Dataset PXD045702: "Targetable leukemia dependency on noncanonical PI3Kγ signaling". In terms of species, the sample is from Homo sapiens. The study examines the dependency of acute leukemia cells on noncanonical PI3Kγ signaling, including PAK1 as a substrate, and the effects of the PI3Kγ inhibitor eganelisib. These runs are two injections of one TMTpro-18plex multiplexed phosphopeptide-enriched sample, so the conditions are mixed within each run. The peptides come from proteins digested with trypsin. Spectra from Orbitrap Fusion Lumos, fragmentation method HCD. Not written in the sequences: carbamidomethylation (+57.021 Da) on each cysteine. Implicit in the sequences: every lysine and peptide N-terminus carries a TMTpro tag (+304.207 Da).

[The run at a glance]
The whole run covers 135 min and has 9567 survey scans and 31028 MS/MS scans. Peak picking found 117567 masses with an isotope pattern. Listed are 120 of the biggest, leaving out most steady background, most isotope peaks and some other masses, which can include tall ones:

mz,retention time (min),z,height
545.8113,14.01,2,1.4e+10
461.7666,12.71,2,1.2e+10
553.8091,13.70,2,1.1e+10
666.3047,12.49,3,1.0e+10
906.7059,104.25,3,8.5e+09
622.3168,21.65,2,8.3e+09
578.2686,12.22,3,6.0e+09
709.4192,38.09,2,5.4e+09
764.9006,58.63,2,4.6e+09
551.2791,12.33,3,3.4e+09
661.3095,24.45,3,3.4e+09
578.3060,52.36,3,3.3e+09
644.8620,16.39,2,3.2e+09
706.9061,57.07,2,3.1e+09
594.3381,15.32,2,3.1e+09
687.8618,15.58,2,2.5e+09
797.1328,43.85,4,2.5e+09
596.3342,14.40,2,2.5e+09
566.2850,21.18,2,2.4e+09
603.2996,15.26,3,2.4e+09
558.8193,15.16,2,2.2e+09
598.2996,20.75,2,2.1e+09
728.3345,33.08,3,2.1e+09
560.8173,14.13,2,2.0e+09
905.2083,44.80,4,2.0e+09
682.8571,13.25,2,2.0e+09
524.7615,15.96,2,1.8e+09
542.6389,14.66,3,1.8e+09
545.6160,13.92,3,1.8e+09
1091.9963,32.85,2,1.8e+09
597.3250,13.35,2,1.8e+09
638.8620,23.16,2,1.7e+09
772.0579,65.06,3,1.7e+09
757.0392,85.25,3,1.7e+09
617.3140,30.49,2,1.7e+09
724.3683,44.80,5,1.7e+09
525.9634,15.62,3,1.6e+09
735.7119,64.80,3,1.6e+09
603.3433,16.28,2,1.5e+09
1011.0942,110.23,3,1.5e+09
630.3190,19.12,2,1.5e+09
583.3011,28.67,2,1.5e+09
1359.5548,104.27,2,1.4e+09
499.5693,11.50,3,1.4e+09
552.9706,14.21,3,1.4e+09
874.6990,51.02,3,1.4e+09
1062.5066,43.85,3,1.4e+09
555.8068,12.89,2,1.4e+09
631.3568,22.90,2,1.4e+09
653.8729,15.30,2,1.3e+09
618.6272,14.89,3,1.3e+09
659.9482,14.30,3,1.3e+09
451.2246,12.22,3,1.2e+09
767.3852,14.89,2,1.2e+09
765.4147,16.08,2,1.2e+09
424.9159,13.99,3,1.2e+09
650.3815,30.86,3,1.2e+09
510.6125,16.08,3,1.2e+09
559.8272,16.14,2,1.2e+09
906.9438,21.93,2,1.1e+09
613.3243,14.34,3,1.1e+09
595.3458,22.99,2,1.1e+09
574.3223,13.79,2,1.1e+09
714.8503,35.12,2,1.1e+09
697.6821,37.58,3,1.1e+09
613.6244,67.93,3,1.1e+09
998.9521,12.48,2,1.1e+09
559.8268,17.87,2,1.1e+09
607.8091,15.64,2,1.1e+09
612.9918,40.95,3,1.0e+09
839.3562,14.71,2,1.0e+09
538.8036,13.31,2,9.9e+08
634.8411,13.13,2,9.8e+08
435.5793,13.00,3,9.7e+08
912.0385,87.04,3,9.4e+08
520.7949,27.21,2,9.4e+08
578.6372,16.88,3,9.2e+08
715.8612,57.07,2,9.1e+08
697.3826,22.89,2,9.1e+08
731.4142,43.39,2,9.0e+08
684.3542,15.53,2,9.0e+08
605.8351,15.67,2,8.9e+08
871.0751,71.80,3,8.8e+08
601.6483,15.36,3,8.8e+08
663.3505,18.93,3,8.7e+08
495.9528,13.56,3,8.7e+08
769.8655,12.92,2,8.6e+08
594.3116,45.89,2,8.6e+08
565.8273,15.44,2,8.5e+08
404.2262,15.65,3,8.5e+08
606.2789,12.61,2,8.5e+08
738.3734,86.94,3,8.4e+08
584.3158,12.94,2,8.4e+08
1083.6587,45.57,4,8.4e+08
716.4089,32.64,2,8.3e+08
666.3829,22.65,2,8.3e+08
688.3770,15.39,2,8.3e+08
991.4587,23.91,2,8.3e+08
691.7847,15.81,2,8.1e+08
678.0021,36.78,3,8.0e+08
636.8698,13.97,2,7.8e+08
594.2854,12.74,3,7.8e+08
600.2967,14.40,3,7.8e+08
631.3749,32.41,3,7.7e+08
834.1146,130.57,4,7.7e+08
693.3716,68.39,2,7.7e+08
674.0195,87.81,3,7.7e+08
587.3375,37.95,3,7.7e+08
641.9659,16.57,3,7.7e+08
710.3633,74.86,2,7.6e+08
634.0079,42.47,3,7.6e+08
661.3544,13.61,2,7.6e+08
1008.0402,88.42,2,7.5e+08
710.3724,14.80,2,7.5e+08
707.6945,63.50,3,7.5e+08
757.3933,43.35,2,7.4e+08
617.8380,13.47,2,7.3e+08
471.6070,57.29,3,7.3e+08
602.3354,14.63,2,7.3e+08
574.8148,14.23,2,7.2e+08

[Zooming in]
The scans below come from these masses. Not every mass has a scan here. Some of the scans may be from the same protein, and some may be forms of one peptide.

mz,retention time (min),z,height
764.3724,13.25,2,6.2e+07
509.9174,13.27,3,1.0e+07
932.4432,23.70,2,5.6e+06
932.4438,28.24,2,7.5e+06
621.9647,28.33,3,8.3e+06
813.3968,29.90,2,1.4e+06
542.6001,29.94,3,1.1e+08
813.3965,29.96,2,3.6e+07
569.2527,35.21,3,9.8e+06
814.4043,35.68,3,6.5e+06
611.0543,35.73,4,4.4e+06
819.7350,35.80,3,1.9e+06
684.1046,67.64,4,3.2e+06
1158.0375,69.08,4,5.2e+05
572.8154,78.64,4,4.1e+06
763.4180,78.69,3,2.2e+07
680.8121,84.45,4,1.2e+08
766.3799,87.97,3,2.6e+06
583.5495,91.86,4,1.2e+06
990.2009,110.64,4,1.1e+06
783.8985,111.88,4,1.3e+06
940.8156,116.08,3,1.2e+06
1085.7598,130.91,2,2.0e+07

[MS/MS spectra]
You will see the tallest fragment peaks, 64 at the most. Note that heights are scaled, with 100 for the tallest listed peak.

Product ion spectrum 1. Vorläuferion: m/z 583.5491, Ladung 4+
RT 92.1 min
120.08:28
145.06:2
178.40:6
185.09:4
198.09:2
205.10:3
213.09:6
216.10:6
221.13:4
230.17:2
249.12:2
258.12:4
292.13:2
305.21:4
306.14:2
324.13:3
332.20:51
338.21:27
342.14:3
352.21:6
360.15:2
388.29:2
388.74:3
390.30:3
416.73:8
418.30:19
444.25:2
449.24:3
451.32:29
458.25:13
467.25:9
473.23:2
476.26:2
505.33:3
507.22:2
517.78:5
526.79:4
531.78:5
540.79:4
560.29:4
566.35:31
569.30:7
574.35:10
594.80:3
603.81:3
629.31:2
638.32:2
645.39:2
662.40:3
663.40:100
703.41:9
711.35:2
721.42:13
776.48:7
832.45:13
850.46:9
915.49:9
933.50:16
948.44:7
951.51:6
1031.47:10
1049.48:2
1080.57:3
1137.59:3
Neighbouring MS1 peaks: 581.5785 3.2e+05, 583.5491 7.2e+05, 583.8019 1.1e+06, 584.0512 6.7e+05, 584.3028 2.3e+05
Peptide candidates:
  ISS(ph)FETFGSSQLPDK | 95%
From: Pro-interleukin-16 (IL16, Q14005)
Annotated peaks: 120.08 immonium F; 145.06 internal GS; 185.09 internal PD-CO; 198.09 internal SQ-H2O; 205.10 internal FG; 213.09 internal PD; 216.10 internal SQ; 221.13 internal TF-CO; 249.12 internal TF; 292.13 internal FGS; 305.21 intact tag; 306.14 internal TFG; 332.20 y3++; 360.15 internal GSSQ; 388.74 y4++; 390.30 a1+; 418.30 b1+; 451.32 y1+; 505.33 b2+; 566.35 y2+; 574.35 b3-H3PO4+; 645.39 y3-H2O+; 663.40 y3+; 721.42 b4-H3PO4+; 776.48 y4+; 850.46 b5-H3PO4+; 948.44 b5+; 951.51 b6-H3PO4+; 1031.47 b6-H2O+; 1049.48 b6+

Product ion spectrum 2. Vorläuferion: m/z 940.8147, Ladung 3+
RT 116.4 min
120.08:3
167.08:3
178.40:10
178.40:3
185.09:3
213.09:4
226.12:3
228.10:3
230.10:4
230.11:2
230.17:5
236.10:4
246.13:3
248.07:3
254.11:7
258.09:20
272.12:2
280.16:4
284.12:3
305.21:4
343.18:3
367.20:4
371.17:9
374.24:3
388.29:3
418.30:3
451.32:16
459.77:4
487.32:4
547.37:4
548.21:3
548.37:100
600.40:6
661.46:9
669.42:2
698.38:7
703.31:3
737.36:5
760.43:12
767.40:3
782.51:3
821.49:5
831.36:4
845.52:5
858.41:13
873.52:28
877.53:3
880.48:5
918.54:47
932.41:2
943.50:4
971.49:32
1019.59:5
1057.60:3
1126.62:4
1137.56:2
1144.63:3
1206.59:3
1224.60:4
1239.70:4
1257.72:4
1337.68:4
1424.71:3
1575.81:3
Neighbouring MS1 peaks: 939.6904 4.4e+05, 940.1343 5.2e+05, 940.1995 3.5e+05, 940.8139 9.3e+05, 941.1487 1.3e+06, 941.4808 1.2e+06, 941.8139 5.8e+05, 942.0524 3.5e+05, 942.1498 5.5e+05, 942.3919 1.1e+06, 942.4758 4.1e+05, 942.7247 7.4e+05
Peptide candidates:
  S(ph)LLCLPSSISCAQTPCIPK | 99%
From: Pro-interleukin-16 (IL16, Q14005)
Annotated peaks: 167.08 internal PS-H2O; 185.09 internal PS; 230.10 internal PC-CO; 230.11 internal QT; 248.07 internal SC; 254.11 internal PSS-H2O; 258.09 internal PC; 272.12 internal PSS; 305.21 intact tag; 371.17 internal CLP; 451.32 y1+; 459.77 y5++; 487.32 b2-H3PO4+; 548.37 y2+; 600.40 b3-H3PO4+; 661.46 y3+; 698.38 b3+; 760.43 b4-H3PO4+; 821.49 y4+; 858.41 b4+; 873.52 b5-H3PO4+; 918.54 y5+; 943.50 a5+; 971.49 b5+; 1019.59 y6+; 1057.60 b7-H3PO4+; 1137.56 b7-H2O+; 1144.63 b8-H3PO4+; 1224.60 b8-H2O+; 1257.72 b9-H3PO4+; 1337.68 b9-H2O+; 1424.71 b10-H2O+; 1575.81 b12-H3PO4+

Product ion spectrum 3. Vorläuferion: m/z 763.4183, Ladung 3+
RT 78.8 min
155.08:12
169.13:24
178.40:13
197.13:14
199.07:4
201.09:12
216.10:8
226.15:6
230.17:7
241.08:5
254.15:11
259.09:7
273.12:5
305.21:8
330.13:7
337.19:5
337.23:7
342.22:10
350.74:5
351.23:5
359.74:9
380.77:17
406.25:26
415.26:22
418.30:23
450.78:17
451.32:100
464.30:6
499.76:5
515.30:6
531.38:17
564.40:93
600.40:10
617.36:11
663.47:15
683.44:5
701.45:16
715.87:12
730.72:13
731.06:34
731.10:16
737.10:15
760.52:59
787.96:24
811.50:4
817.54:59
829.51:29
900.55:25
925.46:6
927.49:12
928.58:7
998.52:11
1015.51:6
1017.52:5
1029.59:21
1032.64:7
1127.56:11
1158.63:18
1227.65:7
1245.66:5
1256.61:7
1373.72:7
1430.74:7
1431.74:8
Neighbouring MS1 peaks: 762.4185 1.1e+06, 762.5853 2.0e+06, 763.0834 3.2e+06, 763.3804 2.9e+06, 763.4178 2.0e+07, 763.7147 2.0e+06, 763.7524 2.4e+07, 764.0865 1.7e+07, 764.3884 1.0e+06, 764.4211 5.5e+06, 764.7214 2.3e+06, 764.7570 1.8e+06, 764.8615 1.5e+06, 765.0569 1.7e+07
Peptide candidates:
  LLS(ph)TQAEESQGPVLK | 85%
  LLST(ph)QAEESQGPVLK | 10%
The doubt is over which residue is modified.
From: Pro-interleukin-16 (IL16, Q14005)
Annotated peaks for the leading candidate: 155.08 internal GP; 169.13 internal PV-CO; 197.13 internal PV; 201.09 internal AE; 216.10 internal SQ; 241.08 internal EE-H2O; 254.15 internal GPV; 259.09 internal EE; 273.12 internal SQG; 305.21 intact tag; 330.13 internal AEE; 380.77 y4++; 418.30 b1+; 451.32 y1+; 531.38 b2+; 564.40 y2+; 600.40 b3-H3PO4+; 663.47 y3+; 701.45 b4-H3PO4+; 760.52 y4+; 817.54 y5+; 829.51 b5-H3PO4+; 900.55 b6-H3PO4+; 927.49 b5+; 928.58 y6-NH3+; 998.52 b6+; 1029.59 b7-H3PO4+; 1032.64 y7+; 1127.56 b7+; 1158.63 b8-H3PO4+; 1245.66 b9-H3PO4+; 1256.61 b8+; 1373.72 b10-H3PO4+; 1430.74 b11-H3PO4+; 1431.74 b11-H3PO4+ isotope

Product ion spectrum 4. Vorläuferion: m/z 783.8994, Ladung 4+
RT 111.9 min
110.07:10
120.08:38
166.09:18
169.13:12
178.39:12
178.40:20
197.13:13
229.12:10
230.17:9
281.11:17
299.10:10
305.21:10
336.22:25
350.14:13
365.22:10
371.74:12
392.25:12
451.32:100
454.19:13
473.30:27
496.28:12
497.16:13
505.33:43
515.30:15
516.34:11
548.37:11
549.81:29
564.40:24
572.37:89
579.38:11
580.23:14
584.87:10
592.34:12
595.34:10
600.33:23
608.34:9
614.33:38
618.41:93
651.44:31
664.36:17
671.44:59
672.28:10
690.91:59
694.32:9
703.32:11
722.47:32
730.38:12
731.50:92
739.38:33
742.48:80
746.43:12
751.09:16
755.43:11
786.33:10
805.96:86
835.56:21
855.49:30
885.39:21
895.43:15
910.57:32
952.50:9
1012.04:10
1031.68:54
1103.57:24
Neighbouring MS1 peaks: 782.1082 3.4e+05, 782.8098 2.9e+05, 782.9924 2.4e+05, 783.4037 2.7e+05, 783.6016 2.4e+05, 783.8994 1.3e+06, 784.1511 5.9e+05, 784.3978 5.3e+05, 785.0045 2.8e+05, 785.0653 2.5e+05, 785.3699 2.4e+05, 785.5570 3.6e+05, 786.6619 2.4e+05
Peptide candidates:
  SILLGS(ph)GDS(ph)EVTEPDHPVLASIK | 99%
From: Zinc finger and BTB domain-containing protein 2 (ZBTB2, Q8N680)
Annotated peaks: 110.07 immonium H; 169.13 internal PV-CO; 197.13 internal PV; 229.12 internal EV; 305.21 intact tag; 350.14 internal PDH; 392.25 b1+; 451.32 y1+; 497.16 internal S(ph)EVT; 505.33 b2+; 516.34 y7++; 564.40 y2+; 584.87 y8++; 618.41 b3+; 651.44 y3+; 690.91 y10++; 722.47 y4+; 731.50 b4+; 746.43 y11-H2O++; 755.43 y11++; 805.96 y12++; 835.56 y5+; 855.49 y13++; 1012.04 y16-H3PO4++; 1031.68 y7+

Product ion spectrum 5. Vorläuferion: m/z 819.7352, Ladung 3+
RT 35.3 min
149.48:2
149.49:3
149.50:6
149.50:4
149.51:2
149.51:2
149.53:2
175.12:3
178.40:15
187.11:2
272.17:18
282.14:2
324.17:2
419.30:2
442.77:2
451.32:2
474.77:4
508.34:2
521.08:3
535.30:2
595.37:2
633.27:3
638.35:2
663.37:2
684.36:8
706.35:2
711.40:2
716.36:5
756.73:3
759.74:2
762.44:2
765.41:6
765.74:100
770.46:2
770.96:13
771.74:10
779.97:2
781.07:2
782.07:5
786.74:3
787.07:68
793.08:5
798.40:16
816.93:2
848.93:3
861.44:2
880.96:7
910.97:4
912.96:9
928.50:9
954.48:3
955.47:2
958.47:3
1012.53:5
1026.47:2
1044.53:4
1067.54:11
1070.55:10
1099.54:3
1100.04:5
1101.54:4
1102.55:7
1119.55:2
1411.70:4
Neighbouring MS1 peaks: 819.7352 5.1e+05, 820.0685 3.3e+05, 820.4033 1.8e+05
Peptide candidates:
  M(ox)SVPGRPAGEEPPAQPPS(ph)PR | 90%
From: WD repeat- and FYVE domain-containing protein 4 (WDFY4, Q6ZS81)
Annotated peaks: 175.12 y1+; 272.17 y2+; 474.77 b6++; 535.30 y5-H3PO4+; 633.27 y5+; 638.35 b3+; 706.35 y14-H3PO4++; 716.36 b11++; 787.07 p-H3PO4+++; 798.40 p-CH4SO+++; 848.93 b14++; 861.44 y17-H3PO4++; 910.97 y18-H3PO4++; 912.96 b15++; 928.50 y9-H3PO4+; 954.48 y19-H3PO4++; 1026.47 y9+; 1044.53 b18-H3PO4++; 1411.70 y14-H3PO4+

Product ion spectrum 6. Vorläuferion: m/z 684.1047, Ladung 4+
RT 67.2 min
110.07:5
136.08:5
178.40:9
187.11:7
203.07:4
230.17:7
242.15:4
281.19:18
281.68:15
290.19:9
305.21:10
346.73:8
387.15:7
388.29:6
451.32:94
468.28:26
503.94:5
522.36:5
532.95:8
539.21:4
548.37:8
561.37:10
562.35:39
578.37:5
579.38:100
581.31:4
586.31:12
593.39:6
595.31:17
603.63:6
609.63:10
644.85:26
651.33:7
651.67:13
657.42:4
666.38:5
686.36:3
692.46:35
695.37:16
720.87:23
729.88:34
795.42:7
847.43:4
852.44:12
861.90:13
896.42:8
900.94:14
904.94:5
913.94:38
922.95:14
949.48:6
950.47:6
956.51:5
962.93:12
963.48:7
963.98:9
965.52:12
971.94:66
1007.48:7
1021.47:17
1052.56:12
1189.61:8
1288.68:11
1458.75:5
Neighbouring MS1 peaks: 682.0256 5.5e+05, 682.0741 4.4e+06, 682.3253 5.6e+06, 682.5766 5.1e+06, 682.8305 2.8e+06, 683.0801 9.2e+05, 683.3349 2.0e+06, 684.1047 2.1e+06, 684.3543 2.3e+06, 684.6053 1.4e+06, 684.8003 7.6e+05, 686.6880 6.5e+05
Peptide candidates:
  YPTEGISHVTS(ph)PSSDVIQK | 85%
  YPTEGISHVT(ph)SPSSDVIQK | 5%
The doubt is over which residue is modified.
From: Centrosomal protein of 85 kDa (CEP85, Q6P2H3)
Annotated peaks for the leading candidate: 110.07 immonium H; 136.08 immonium Y; 203.07 internal SD; 242.15 internal IQ; 281.68 y2-NH3++; 290.19 y2++; 305.21 intact tag; 346.73 y3++; 387.15 internal PSSD; 451.32 y1+; 468.28 b1+; 561.37 y2-H2O+; 562.35 y2-NH3+; 579.38 y2+; 586.31 b8-H2O++; 595.31 b8++; 644.85 b9++; 666.38 b3+; 686.36 b10-H2O++; 692.46 y3+; 695.37 b10++; 729.88 b11-H3PO4++; 795.42 b4+; 852.44 b5+; 861.90 b13-H2O++; 922.95 b15-H3PO4++; 962.93 b15-H2O++; 965.52 b6+; 971.94 b15++; 1021.47 b16++; 1052.56 b7+; 1189.61 b8+; 1288.68 b9+; 1458.75 b11-H3PO4+

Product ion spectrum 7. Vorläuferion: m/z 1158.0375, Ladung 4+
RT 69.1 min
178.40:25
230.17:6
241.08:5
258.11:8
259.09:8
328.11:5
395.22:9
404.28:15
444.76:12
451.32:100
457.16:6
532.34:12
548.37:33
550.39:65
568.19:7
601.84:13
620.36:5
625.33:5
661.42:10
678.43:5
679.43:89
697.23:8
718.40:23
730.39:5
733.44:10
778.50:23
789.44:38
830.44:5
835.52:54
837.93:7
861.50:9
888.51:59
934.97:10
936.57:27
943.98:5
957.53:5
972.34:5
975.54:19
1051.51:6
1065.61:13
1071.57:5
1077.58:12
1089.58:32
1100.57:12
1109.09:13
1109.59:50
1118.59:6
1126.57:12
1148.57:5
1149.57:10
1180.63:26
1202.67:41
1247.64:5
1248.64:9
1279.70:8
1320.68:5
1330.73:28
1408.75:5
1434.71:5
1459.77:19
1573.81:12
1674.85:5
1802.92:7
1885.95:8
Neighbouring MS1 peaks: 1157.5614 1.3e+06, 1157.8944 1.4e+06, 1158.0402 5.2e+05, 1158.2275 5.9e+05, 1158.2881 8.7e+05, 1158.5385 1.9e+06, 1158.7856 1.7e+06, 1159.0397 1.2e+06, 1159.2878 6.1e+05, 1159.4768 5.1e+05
Peptide candidates:
  VQGEAVSNIQENTQT(ph)PTVQEES(ph)EEEEVDETGVEVK | 60%
  VQGEAVSNIQENTQT(ph)PT(ph)VQEESEEEEVDETGVEVK | 30%
  VQGEAVSNIQENTQTPT(ph)VQEES(ph)EEEEVDETGVEVK | 5%
The doubt is over which residue is modified.
From: Nascent polypeptide-associated complex subunit alpha, muscle-specific form (NACA, E9PAV3)
Annotated peaks for the leading candidate: 241.08 internal EE-H2O; 258.11 internal QE; 259.09 internal EE; 404.28 b1+; 451.32 y1+; 532.34 b2+; 550.39 y2+; 661.42 y3-H2O+; 679.43 y3+; 718.40 b4+; 778.50 y4+; 789.44 b5+; 835.52 y5+; 888.51 b6+; 936.57 y6+; 957.53 b7-H2O+; 975.54 b7+; 1065.61 y7+; 1071.57 b8-H2O+; 1089.58 b8+; 1180.63 y8+; 1202.67 b9+; 1279.70 y9+; 1330.73 b10+; 1408.75 y10+; 1459.77 b11+; 1573.81 b12+; 1674.85 b13+; 1802.92 b14+; 1885.95 b15-H3PO4+

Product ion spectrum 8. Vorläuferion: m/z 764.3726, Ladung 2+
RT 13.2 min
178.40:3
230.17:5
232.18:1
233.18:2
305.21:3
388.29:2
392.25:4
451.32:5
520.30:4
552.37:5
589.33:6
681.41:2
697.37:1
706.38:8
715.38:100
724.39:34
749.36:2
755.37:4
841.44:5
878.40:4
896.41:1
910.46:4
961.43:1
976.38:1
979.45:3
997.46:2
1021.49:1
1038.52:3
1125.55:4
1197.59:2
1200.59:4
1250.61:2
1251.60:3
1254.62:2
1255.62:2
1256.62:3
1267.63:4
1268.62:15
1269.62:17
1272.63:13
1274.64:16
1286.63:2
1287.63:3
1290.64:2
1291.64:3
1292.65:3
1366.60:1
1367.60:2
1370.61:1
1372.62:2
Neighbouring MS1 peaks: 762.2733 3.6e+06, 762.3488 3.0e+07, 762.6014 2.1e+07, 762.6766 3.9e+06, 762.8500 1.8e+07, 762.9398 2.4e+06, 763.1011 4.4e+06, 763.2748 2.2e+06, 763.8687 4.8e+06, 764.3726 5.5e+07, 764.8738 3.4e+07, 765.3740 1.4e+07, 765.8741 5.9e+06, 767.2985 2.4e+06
Peptide candidates:
  SQS(ph)CETK | 99%
From: Pro-interleukin-16 (IL16, Q14005)
Annotated peaks: 305.21 intact tag; 392.25 b1+; 451.32 y1+; 520.30 b2+; 552.37 y2+; 589.33 b3-H3PO4+; 681.41 y3+; 715.38 p-H3PO4++; 749.36 b4-H3PO4+; 755.37 p-H2O++; 841.44 y4+; 878.40 b5-H3PO4+; 910.46 y5-H3PO4+; 976.38 b5+; 979.45 b6-H3PO4+; 1038.52 y6-H3PO4+

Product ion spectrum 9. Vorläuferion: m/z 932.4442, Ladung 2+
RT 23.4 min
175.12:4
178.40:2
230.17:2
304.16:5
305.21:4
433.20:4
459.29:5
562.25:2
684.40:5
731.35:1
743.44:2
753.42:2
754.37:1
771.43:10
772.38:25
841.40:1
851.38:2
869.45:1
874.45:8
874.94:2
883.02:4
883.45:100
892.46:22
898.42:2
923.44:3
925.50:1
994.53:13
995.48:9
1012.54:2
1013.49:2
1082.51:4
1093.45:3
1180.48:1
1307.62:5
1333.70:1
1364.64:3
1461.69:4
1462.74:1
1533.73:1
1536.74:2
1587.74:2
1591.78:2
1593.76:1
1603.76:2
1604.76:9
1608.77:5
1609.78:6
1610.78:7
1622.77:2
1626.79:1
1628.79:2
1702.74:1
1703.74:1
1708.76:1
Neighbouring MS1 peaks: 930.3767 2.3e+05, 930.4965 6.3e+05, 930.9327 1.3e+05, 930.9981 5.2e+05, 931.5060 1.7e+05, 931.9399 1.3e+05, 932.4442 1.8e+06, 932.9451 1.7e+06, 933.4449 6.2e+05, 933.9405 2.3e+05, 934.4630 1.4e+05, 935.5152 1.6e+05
Peptide candidates:
  PGPQSPGS(ph)PLEEER | 99%
From: Putative neutrophil cytosol factor 1B (NCF1B, A6NI72) (or a close relative)
Annotated peaks: 175.12 y1+; 304.16 y2+; 305.21 intact tag; 433.20 y3+; 459.29 b2+; 562.25 y4+; 684.40 b4+; 743.44 a5+; 753.42 b5-H2O+; 754.37 y6-H2O+; 771.43 b5+; 772.38 y6+; 841.40 y7-H3PO4+; 883.45 p-H3PO4++; 898.42 y8-H3PO4+; 923.44 p-H2O++; 925.50 b7+; 994.53 b8-H3PO4+; 995.48 y9-H3PO4+; 1082.51 y10-H3PO4+; 1093.45 y9+; 1180.48 y10+; 1307.62 y12-H3PO4+; 1333.70 b11-H3PO4+; 1364.64 y13-H3PO4+; 1462.74 b12-H3PO4+; 1591.78 b13-H3PO4+

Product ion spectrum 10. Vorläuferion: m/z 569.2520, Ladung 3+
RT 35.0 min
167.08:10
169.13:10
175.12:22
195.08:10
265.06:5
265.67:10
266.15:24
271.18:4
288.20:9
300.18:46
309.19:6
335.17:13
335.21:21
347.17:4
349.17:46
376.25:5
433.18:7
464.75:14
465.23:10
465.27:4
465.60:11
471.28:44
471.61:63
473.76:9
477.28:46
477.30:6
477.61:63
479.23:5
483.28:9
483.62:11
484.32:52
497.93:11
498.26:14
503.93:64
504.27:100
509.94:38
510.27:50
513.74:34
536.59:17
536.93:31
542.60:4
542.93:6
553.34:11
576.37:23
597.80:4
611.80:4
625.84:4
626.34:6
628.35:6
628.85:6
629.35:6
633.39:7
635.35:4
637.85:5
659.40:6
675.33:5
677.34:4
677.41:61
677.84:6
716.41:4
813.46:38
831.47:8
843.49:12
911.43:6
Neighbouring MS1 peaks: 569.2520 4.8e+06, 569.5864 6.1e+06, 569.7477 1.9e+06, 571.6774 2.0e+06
Peptide candidates:
  S(ph)RS(ph)PYS(ph)PVLR | 70%
From: Cyclin-dependent kinase 13 (CDK13, Q14004), if the peptide is right
Annotated peaks: 175.12 y1+; 265.67 b2-H3PO4++; 271.18 y2-NH3+; 288.20 y2+; 349.17 b3-H3PO4++; 479.23 b5-H3PO4++; 484.32 y4+; 536.59 p-H3PO4+++; 536.93 p-H3PO4+++ isotope; 553.34 y5-H3PO4+; 716.41 y6-H3PO4+; 813.46 y7-H3PO4+; 911.43 y7+

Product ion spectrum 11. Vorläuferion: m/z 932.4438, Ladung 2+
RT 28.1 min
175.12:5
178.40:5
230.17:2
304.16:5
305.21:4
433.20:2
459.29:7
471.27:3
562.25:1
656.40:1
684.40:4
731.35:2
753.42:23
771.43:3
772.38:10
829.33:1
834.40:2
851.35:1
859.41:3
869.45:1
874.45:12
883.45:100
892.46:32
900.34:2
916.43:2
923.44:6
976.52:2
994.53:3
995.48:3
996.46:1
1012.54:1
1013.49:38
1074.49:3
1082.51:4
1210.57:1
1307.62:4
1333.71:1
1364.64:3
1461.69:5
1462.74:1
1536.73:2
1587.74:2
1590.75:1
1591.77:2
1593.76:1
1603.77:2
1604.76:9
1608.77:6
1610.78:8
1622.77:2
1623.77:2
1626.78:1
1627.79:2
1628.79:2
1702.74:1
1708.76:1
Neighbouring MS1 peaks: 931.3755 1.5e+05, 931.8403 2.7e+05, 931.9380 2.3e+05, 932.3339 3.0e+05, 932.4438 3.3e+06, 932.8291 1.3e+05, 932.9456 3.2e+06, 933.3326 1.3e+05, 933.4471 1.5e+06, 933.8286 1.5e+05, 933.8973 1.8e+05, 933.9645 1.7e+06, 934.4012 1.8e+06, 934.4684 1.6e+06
The same precursor as scan 9, but 5 min later. A modification may sit on another residue here, which would move the fragments between the two sites. Recurring here: scan 9's b2+, b4+, y1+, y2+, y3+, y4+ and y6+.
Peptide candidates:
  PGPQS(ph)PGSPLEEER | 99%
From: Putative neutrophil cytosol factor 1B (NCF1B, A6NI72) (or a close relative)
Annotated peaks: 175.12 y1+; 304.16 y2+; 305.21 intact tag; 433.20 y3+; 459.29 b2+; 562.25 y4+; 656.40 a4+; 684.40 b4+; 753.42 b5-H3PO4+; 772.38 y6+; 859.41 y7+; 883.45 p-H3PO4++; 916.43 y8+; 923.44 p-H2O++; 994.53 b8-H3PO4+; 995.48 y9-H2O+; 996.46 y9-NH3+; 1013.49 y9+; 1074.49 b8-H2O+; 1082.51 y10-H3PO4+; 1210.57 y11-H3PO4+; 1307.62 y12-H3PO4+; 1333.71 b11-H3PO4+; 1364.64 y13-H3PO4+; 1462.74 b12-H3PO4+

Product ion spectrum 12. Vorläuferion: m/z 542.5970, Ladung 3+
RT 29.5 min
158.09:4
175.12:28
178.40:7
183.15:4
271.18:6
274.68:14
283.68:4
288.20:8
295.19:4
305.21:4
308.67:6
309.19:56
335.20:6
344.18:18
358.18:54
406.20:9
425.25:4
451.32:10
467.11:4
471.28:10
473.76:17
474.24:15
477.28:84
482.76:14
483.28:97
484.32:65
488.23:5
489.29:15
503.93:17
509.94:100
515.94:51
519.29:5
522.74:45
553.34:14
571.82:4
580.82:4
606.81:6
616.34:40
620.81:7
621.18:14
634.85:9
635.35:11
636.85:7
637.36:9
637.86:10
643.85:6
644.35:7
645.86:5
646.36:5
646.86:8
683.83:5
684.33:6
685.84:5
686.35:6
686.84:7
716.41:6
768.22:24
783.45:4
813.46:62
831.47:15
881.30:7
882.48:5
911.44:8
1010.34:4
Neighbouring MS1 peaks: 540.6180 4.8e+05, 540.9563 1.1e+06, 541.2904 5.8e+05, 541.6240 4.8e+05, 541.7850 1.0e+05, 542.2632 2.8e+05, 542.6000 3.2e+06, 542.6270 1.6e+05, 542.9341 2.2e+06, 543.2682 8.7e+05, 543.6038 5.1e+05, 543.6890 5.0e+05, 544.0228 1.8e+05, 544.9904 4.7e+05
Peptide candidates:
  SRS(ph)PYS(ph)PVLR | 98%
From: Cyclin-dependent kinase 13 (CDK13, Q14004)
Annotated peaks: 158.09 y1-NH3+; 175.12 y1+; 271.18 y2-NH3+; 274.68 b2++; 288.20 y2+; 305.21 intact tag; 309.19 b3-H3PO4++; 358.18 b3++; 484.32 y4+; 488.23 b5++; 509.94 p-H3PO4+++; 522.74 b6-H3PO4++; 553.34 y5-H3PO4+; 620.81 b8-H3PO4++; 716.41 y6-H3PO4+; 813.46 y7-H3PO4+; 911.44 y7+

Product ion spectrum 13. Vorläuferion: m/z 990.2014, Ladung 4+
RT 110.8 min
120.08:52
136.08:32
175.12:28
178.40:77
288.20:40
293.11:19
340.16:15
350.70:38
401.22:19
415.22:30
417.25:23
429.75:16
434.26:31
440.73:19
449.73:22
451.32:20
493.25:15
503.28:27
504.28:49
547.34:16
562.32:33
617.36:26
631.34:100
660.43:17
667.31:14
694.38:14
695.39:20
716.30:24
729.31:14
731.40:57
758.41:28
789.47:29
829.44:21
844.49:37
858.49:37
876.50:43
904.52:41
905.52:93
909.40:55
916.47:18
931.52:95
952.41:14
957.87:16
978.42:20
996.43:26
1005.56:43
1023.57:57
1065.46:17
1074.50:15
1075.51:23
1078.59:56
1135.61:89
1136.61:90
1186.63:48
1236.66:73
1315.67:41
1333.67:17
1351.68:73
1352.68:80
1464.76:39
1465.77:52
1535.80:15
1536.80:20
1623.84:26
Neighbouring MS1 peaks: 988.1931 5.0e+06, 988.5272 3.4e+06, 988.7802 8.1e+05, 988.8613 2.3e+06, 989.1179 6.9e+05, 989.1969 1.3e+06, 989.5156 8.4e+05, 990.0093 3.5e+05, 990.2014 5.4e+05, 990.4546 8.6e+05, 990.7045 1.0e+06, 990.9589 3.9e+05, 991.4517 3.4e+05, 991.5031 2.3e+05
Peptide candidates:
  EGAS(ph)PTSSSNEDSAANGSAETSALDTGFSLNLSELR with an M+1 precursor | 80%
  EGAS(ph)PTSSSNEDSAAN(deam)GSAETSALDTGFSLNLSELR | 15%
The extra dalton could be deamidation or an isotope peak.
From: Pro-interleukin-16 (IL16, Q14005)
Annotated peaks for the leading candidate: 120.08 immonium F; 175.12 y1+; 288.20 y2+; 417.25 y3+; 434.26 b1+; 504.28 y4+; 562.32 b3+; 617.36 y5+; 631.34 b4-H3PO4+; 729.31 b4+; 731.40 y6+; 829.44 b6-H3PO4+; 844.49 y7+; 909.40 b6-H2O+; 916.47 b7-H3PO4+; 931.52 y8+; 996.43 b7-H2O+; 1078.59 y9+; 1135.61 y10+; 1136.61 y10+ isotope; 1236.66 y11+; 1333.67 y12-H2O+; 1351.68 y12+; 1352.68 y12+ isotope; 1464.76 y13+; 1465.77 y13+ isotope; 1535.80 y14+; 1536.80 y14+ isotope

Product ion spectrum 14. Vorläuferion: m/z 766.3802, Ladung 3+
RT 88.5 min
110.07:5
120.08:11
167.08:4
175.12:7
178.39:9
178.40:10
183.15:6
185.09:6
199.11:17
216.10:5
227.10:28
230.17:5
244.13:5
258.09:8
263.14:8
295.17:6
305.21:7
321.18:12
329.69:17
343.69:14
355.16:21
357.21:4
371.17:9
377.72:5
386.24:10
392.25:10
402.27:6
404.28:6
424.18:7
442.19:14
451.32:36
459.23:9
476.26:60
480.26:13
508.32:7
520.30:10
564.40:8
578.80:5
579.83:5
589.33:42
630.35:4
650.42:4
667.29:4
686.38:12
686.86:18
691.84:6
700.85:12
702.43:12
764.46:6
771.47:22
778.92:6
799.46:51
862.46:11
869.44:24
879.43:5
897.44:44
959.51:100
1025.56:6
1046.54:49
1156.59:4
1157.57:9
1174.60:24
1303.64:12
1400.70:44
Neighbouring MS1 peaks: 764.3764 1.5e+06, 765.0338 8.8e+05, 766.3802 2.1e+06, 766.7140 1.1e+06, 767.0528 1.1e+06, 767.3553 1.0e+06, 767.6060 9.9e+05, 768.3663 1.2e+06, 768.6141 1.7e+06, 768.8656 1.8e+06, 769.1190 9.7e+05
Peptide candidates:
  SQS(ph)PLPEQSPCLLPGFR | 99%
From: WD repeat- and FYVE domain-containing protein 4 (WDFY4, Q6ZS81)
Annotated peaks: 120.08 immonium F; 167.08 internal SP-H2O; 175.12 y1+; 185.09 internal SP; 199.11 internal PE-CO; 216.10 internal QS; 227.10 internal PE; 258.09 internal PC; 305.21 intact tag; 355.16 internal PEQ; 371.17 internal PCL; 392.25 b1+; 442.19 internal PEQS; 459.23 y4-NH3+; 476.26 y4+; 480.26 y8++; 520.30 b2+; 578.80 y10-H2O++; 589.33 b3-H3PO4+; 686.38 b4-H3PO4+; 691.84 y12-H2O++; 700.85 y12++; 702.43 y6+; 799.46 b5-H3PO4+; 862.46 y7+; 869.44 a5+; 879.43 b5-H2O+; 897.44 b5+; 959.51 y8+; 1025.56 b7-H3PO4+; 1046.54 y9+; 1156.59 y10-H2O+; 1157.57 y10-NH3+; 1174.60 y10+; 1303.64 y11+; 1400.70 y12+

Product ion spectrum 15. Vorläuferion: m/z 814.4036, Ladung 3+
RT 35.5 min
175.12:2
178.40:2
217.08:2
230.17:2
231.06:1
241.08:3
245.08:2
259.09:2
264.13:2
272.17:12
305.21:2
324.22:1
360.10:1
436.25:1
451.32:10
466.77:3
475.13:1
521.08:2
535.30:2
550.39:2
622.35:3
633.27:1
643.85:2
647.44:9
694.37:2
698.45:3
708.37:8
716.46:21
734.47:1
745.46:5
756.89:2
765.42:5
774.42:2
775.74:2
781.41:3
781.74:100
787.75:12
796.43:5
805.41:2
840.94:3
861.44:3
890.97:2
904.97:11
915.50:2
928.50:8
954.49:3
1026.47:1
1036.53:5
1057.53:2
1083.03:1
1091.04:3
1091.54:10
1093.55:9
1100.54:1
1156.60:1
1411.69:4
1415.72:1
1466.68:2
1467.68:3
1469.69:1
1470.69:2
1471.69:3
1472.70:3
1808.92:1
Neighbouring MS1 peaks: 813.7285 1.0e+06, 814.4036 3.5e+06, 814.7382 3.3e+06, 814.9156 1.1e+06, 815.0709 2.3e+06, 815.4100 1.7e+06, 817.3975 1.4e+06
Against scan 5, the neutral mass is about 15.99 Da lighter. Shared peaks include that scan's y1+, y2+, y5+ and y9+. Moved by the same mass, divided by the ion's charge: scan 5's b3+ to 622.35, b6++ to 466.77, b11++ to 708.37, b14++ to 840.94, b15++ to 904.97.
Peptide candidates:
  MSVPGRPAGEEPPAQPPS(ph)PR | 99%
From: WD repeat- and FYVE domain-containing protein 4 (WDFY4, Q6ZS81)
Annotated peaks: 175.12 y1+; 241.08 internal EE-H2O; 259.09 internal EE; 272.17 y2+; 305.21 intact tag; 436.25 b1+; 466.77 b6++; 535.30 y5-H3PO4+; 622.35 b3+; 633.27 y5+; 643.85 b10++; 708.37 b11++; 756.89 b12++; 781.74 p-H3PO4+++; 840.94 b14++; 861.44 y17-H3PO4++; 904.97 b15++; 915.50 b6-NH3+; 928.50 y9-H3PO4+; 954.49 y19-H3PO4++; 1026.47 y9+; 1036.53 b18-H3PO4++; 1057.53 y10-H3PO4+; 1411.69 y14-H3PO4+; 1415.72 b11+; 1808.92 b15+

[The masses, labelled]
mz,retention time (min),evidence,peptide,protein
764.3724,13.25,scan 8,SQS(ph)CETK,IL16
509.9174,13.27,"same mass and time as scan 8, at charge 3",SQS(ph)CETK,IL16
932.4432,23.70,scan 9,PGPQSPGS(ph)PLEEER,NCF1B (or a close relative)
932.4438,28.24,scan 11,PGPQS(ph)PGSPLEEER,NCF1B (or a close relative)
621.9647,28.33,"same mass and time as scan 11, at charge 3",PGPQS(ph)PGSPLEEER,NCF1B (or a close relative)
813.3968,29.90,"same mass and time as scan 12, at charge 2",SRS(ph)PYS(ph)PVLR,CDK13
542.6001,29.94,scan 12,SRS(ph)PYS(ph)PVLR,CDK13
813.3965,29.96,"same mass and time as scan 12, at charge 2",SRS(ph)PYS(ph)PVLR,CDK13
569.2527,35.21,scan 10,S(ph)RS(ph)PYS(ph)PVLR (uncertain),"CDK13, if the peptide is right"
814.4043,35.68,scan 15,MSVPGRPAGEEPPAQPPS(ph)PR,WDFY4
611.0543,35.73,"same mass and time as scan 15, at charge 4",MSVPGRPAGEEPPAQPPS(ph)PR,WDFY4
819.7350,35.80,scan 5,M(ox)SVPGRPAGEEPPAQPPS(ph)PR,WDFY4
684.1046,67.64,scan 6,YPTEGISHVTS(ph)PSSDVIQK (site uncertain),CEP85
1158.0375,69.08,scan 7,VQGEAVSNIQENTQT(ph)PTVQEES(ph)EEEEVDETGVEVK (site uncertain),NACA
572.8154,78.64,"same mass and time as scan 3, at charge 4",LLS(ph)TQAEESQGPVLK (site uncertain),IL16
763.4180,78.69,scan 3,LLS(ph)TQAEESQGPVLK (site uncertain),IL16
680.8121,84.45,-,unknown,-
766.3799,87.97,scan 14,SQS(ph)PLPEQSPCLLPGFR,WDFY4
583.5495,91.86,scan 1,ISS(ph)FETFGSSQLPDK,IL16
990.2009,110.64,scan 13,EGAS(ph)PTSSSNEDSAANGSAETSALDTGFSLNLSELR with an M+1 precursor (uncertain),IL16
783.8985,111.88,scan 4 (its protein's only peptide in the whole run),SILLGS(ph)GDS(ph)EVTEPDHPVLASIK,ZBTB2 (rests on one peptide)
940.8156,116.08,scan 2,S(ph)LLCLPSSISCAQTPCIPK,IL16
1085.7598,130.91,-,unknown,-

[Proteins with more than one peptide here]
- Scans 1, 2, 3, 8 and 13: 5 peptides of Pro-interleukin-16 (IL16, Q14005). These scans cover residues 843-857, 944-958, 972-978 and 1001-1055 of its 1332 residues.
- Scans 5, 14 and 15: 2 peptides of WD repeat- and FYVE domain-containing protein 4 (WDFY4, Q6ZS81). These scans cover residues 1686-1702 and 3106-3125 of its 3184 residues.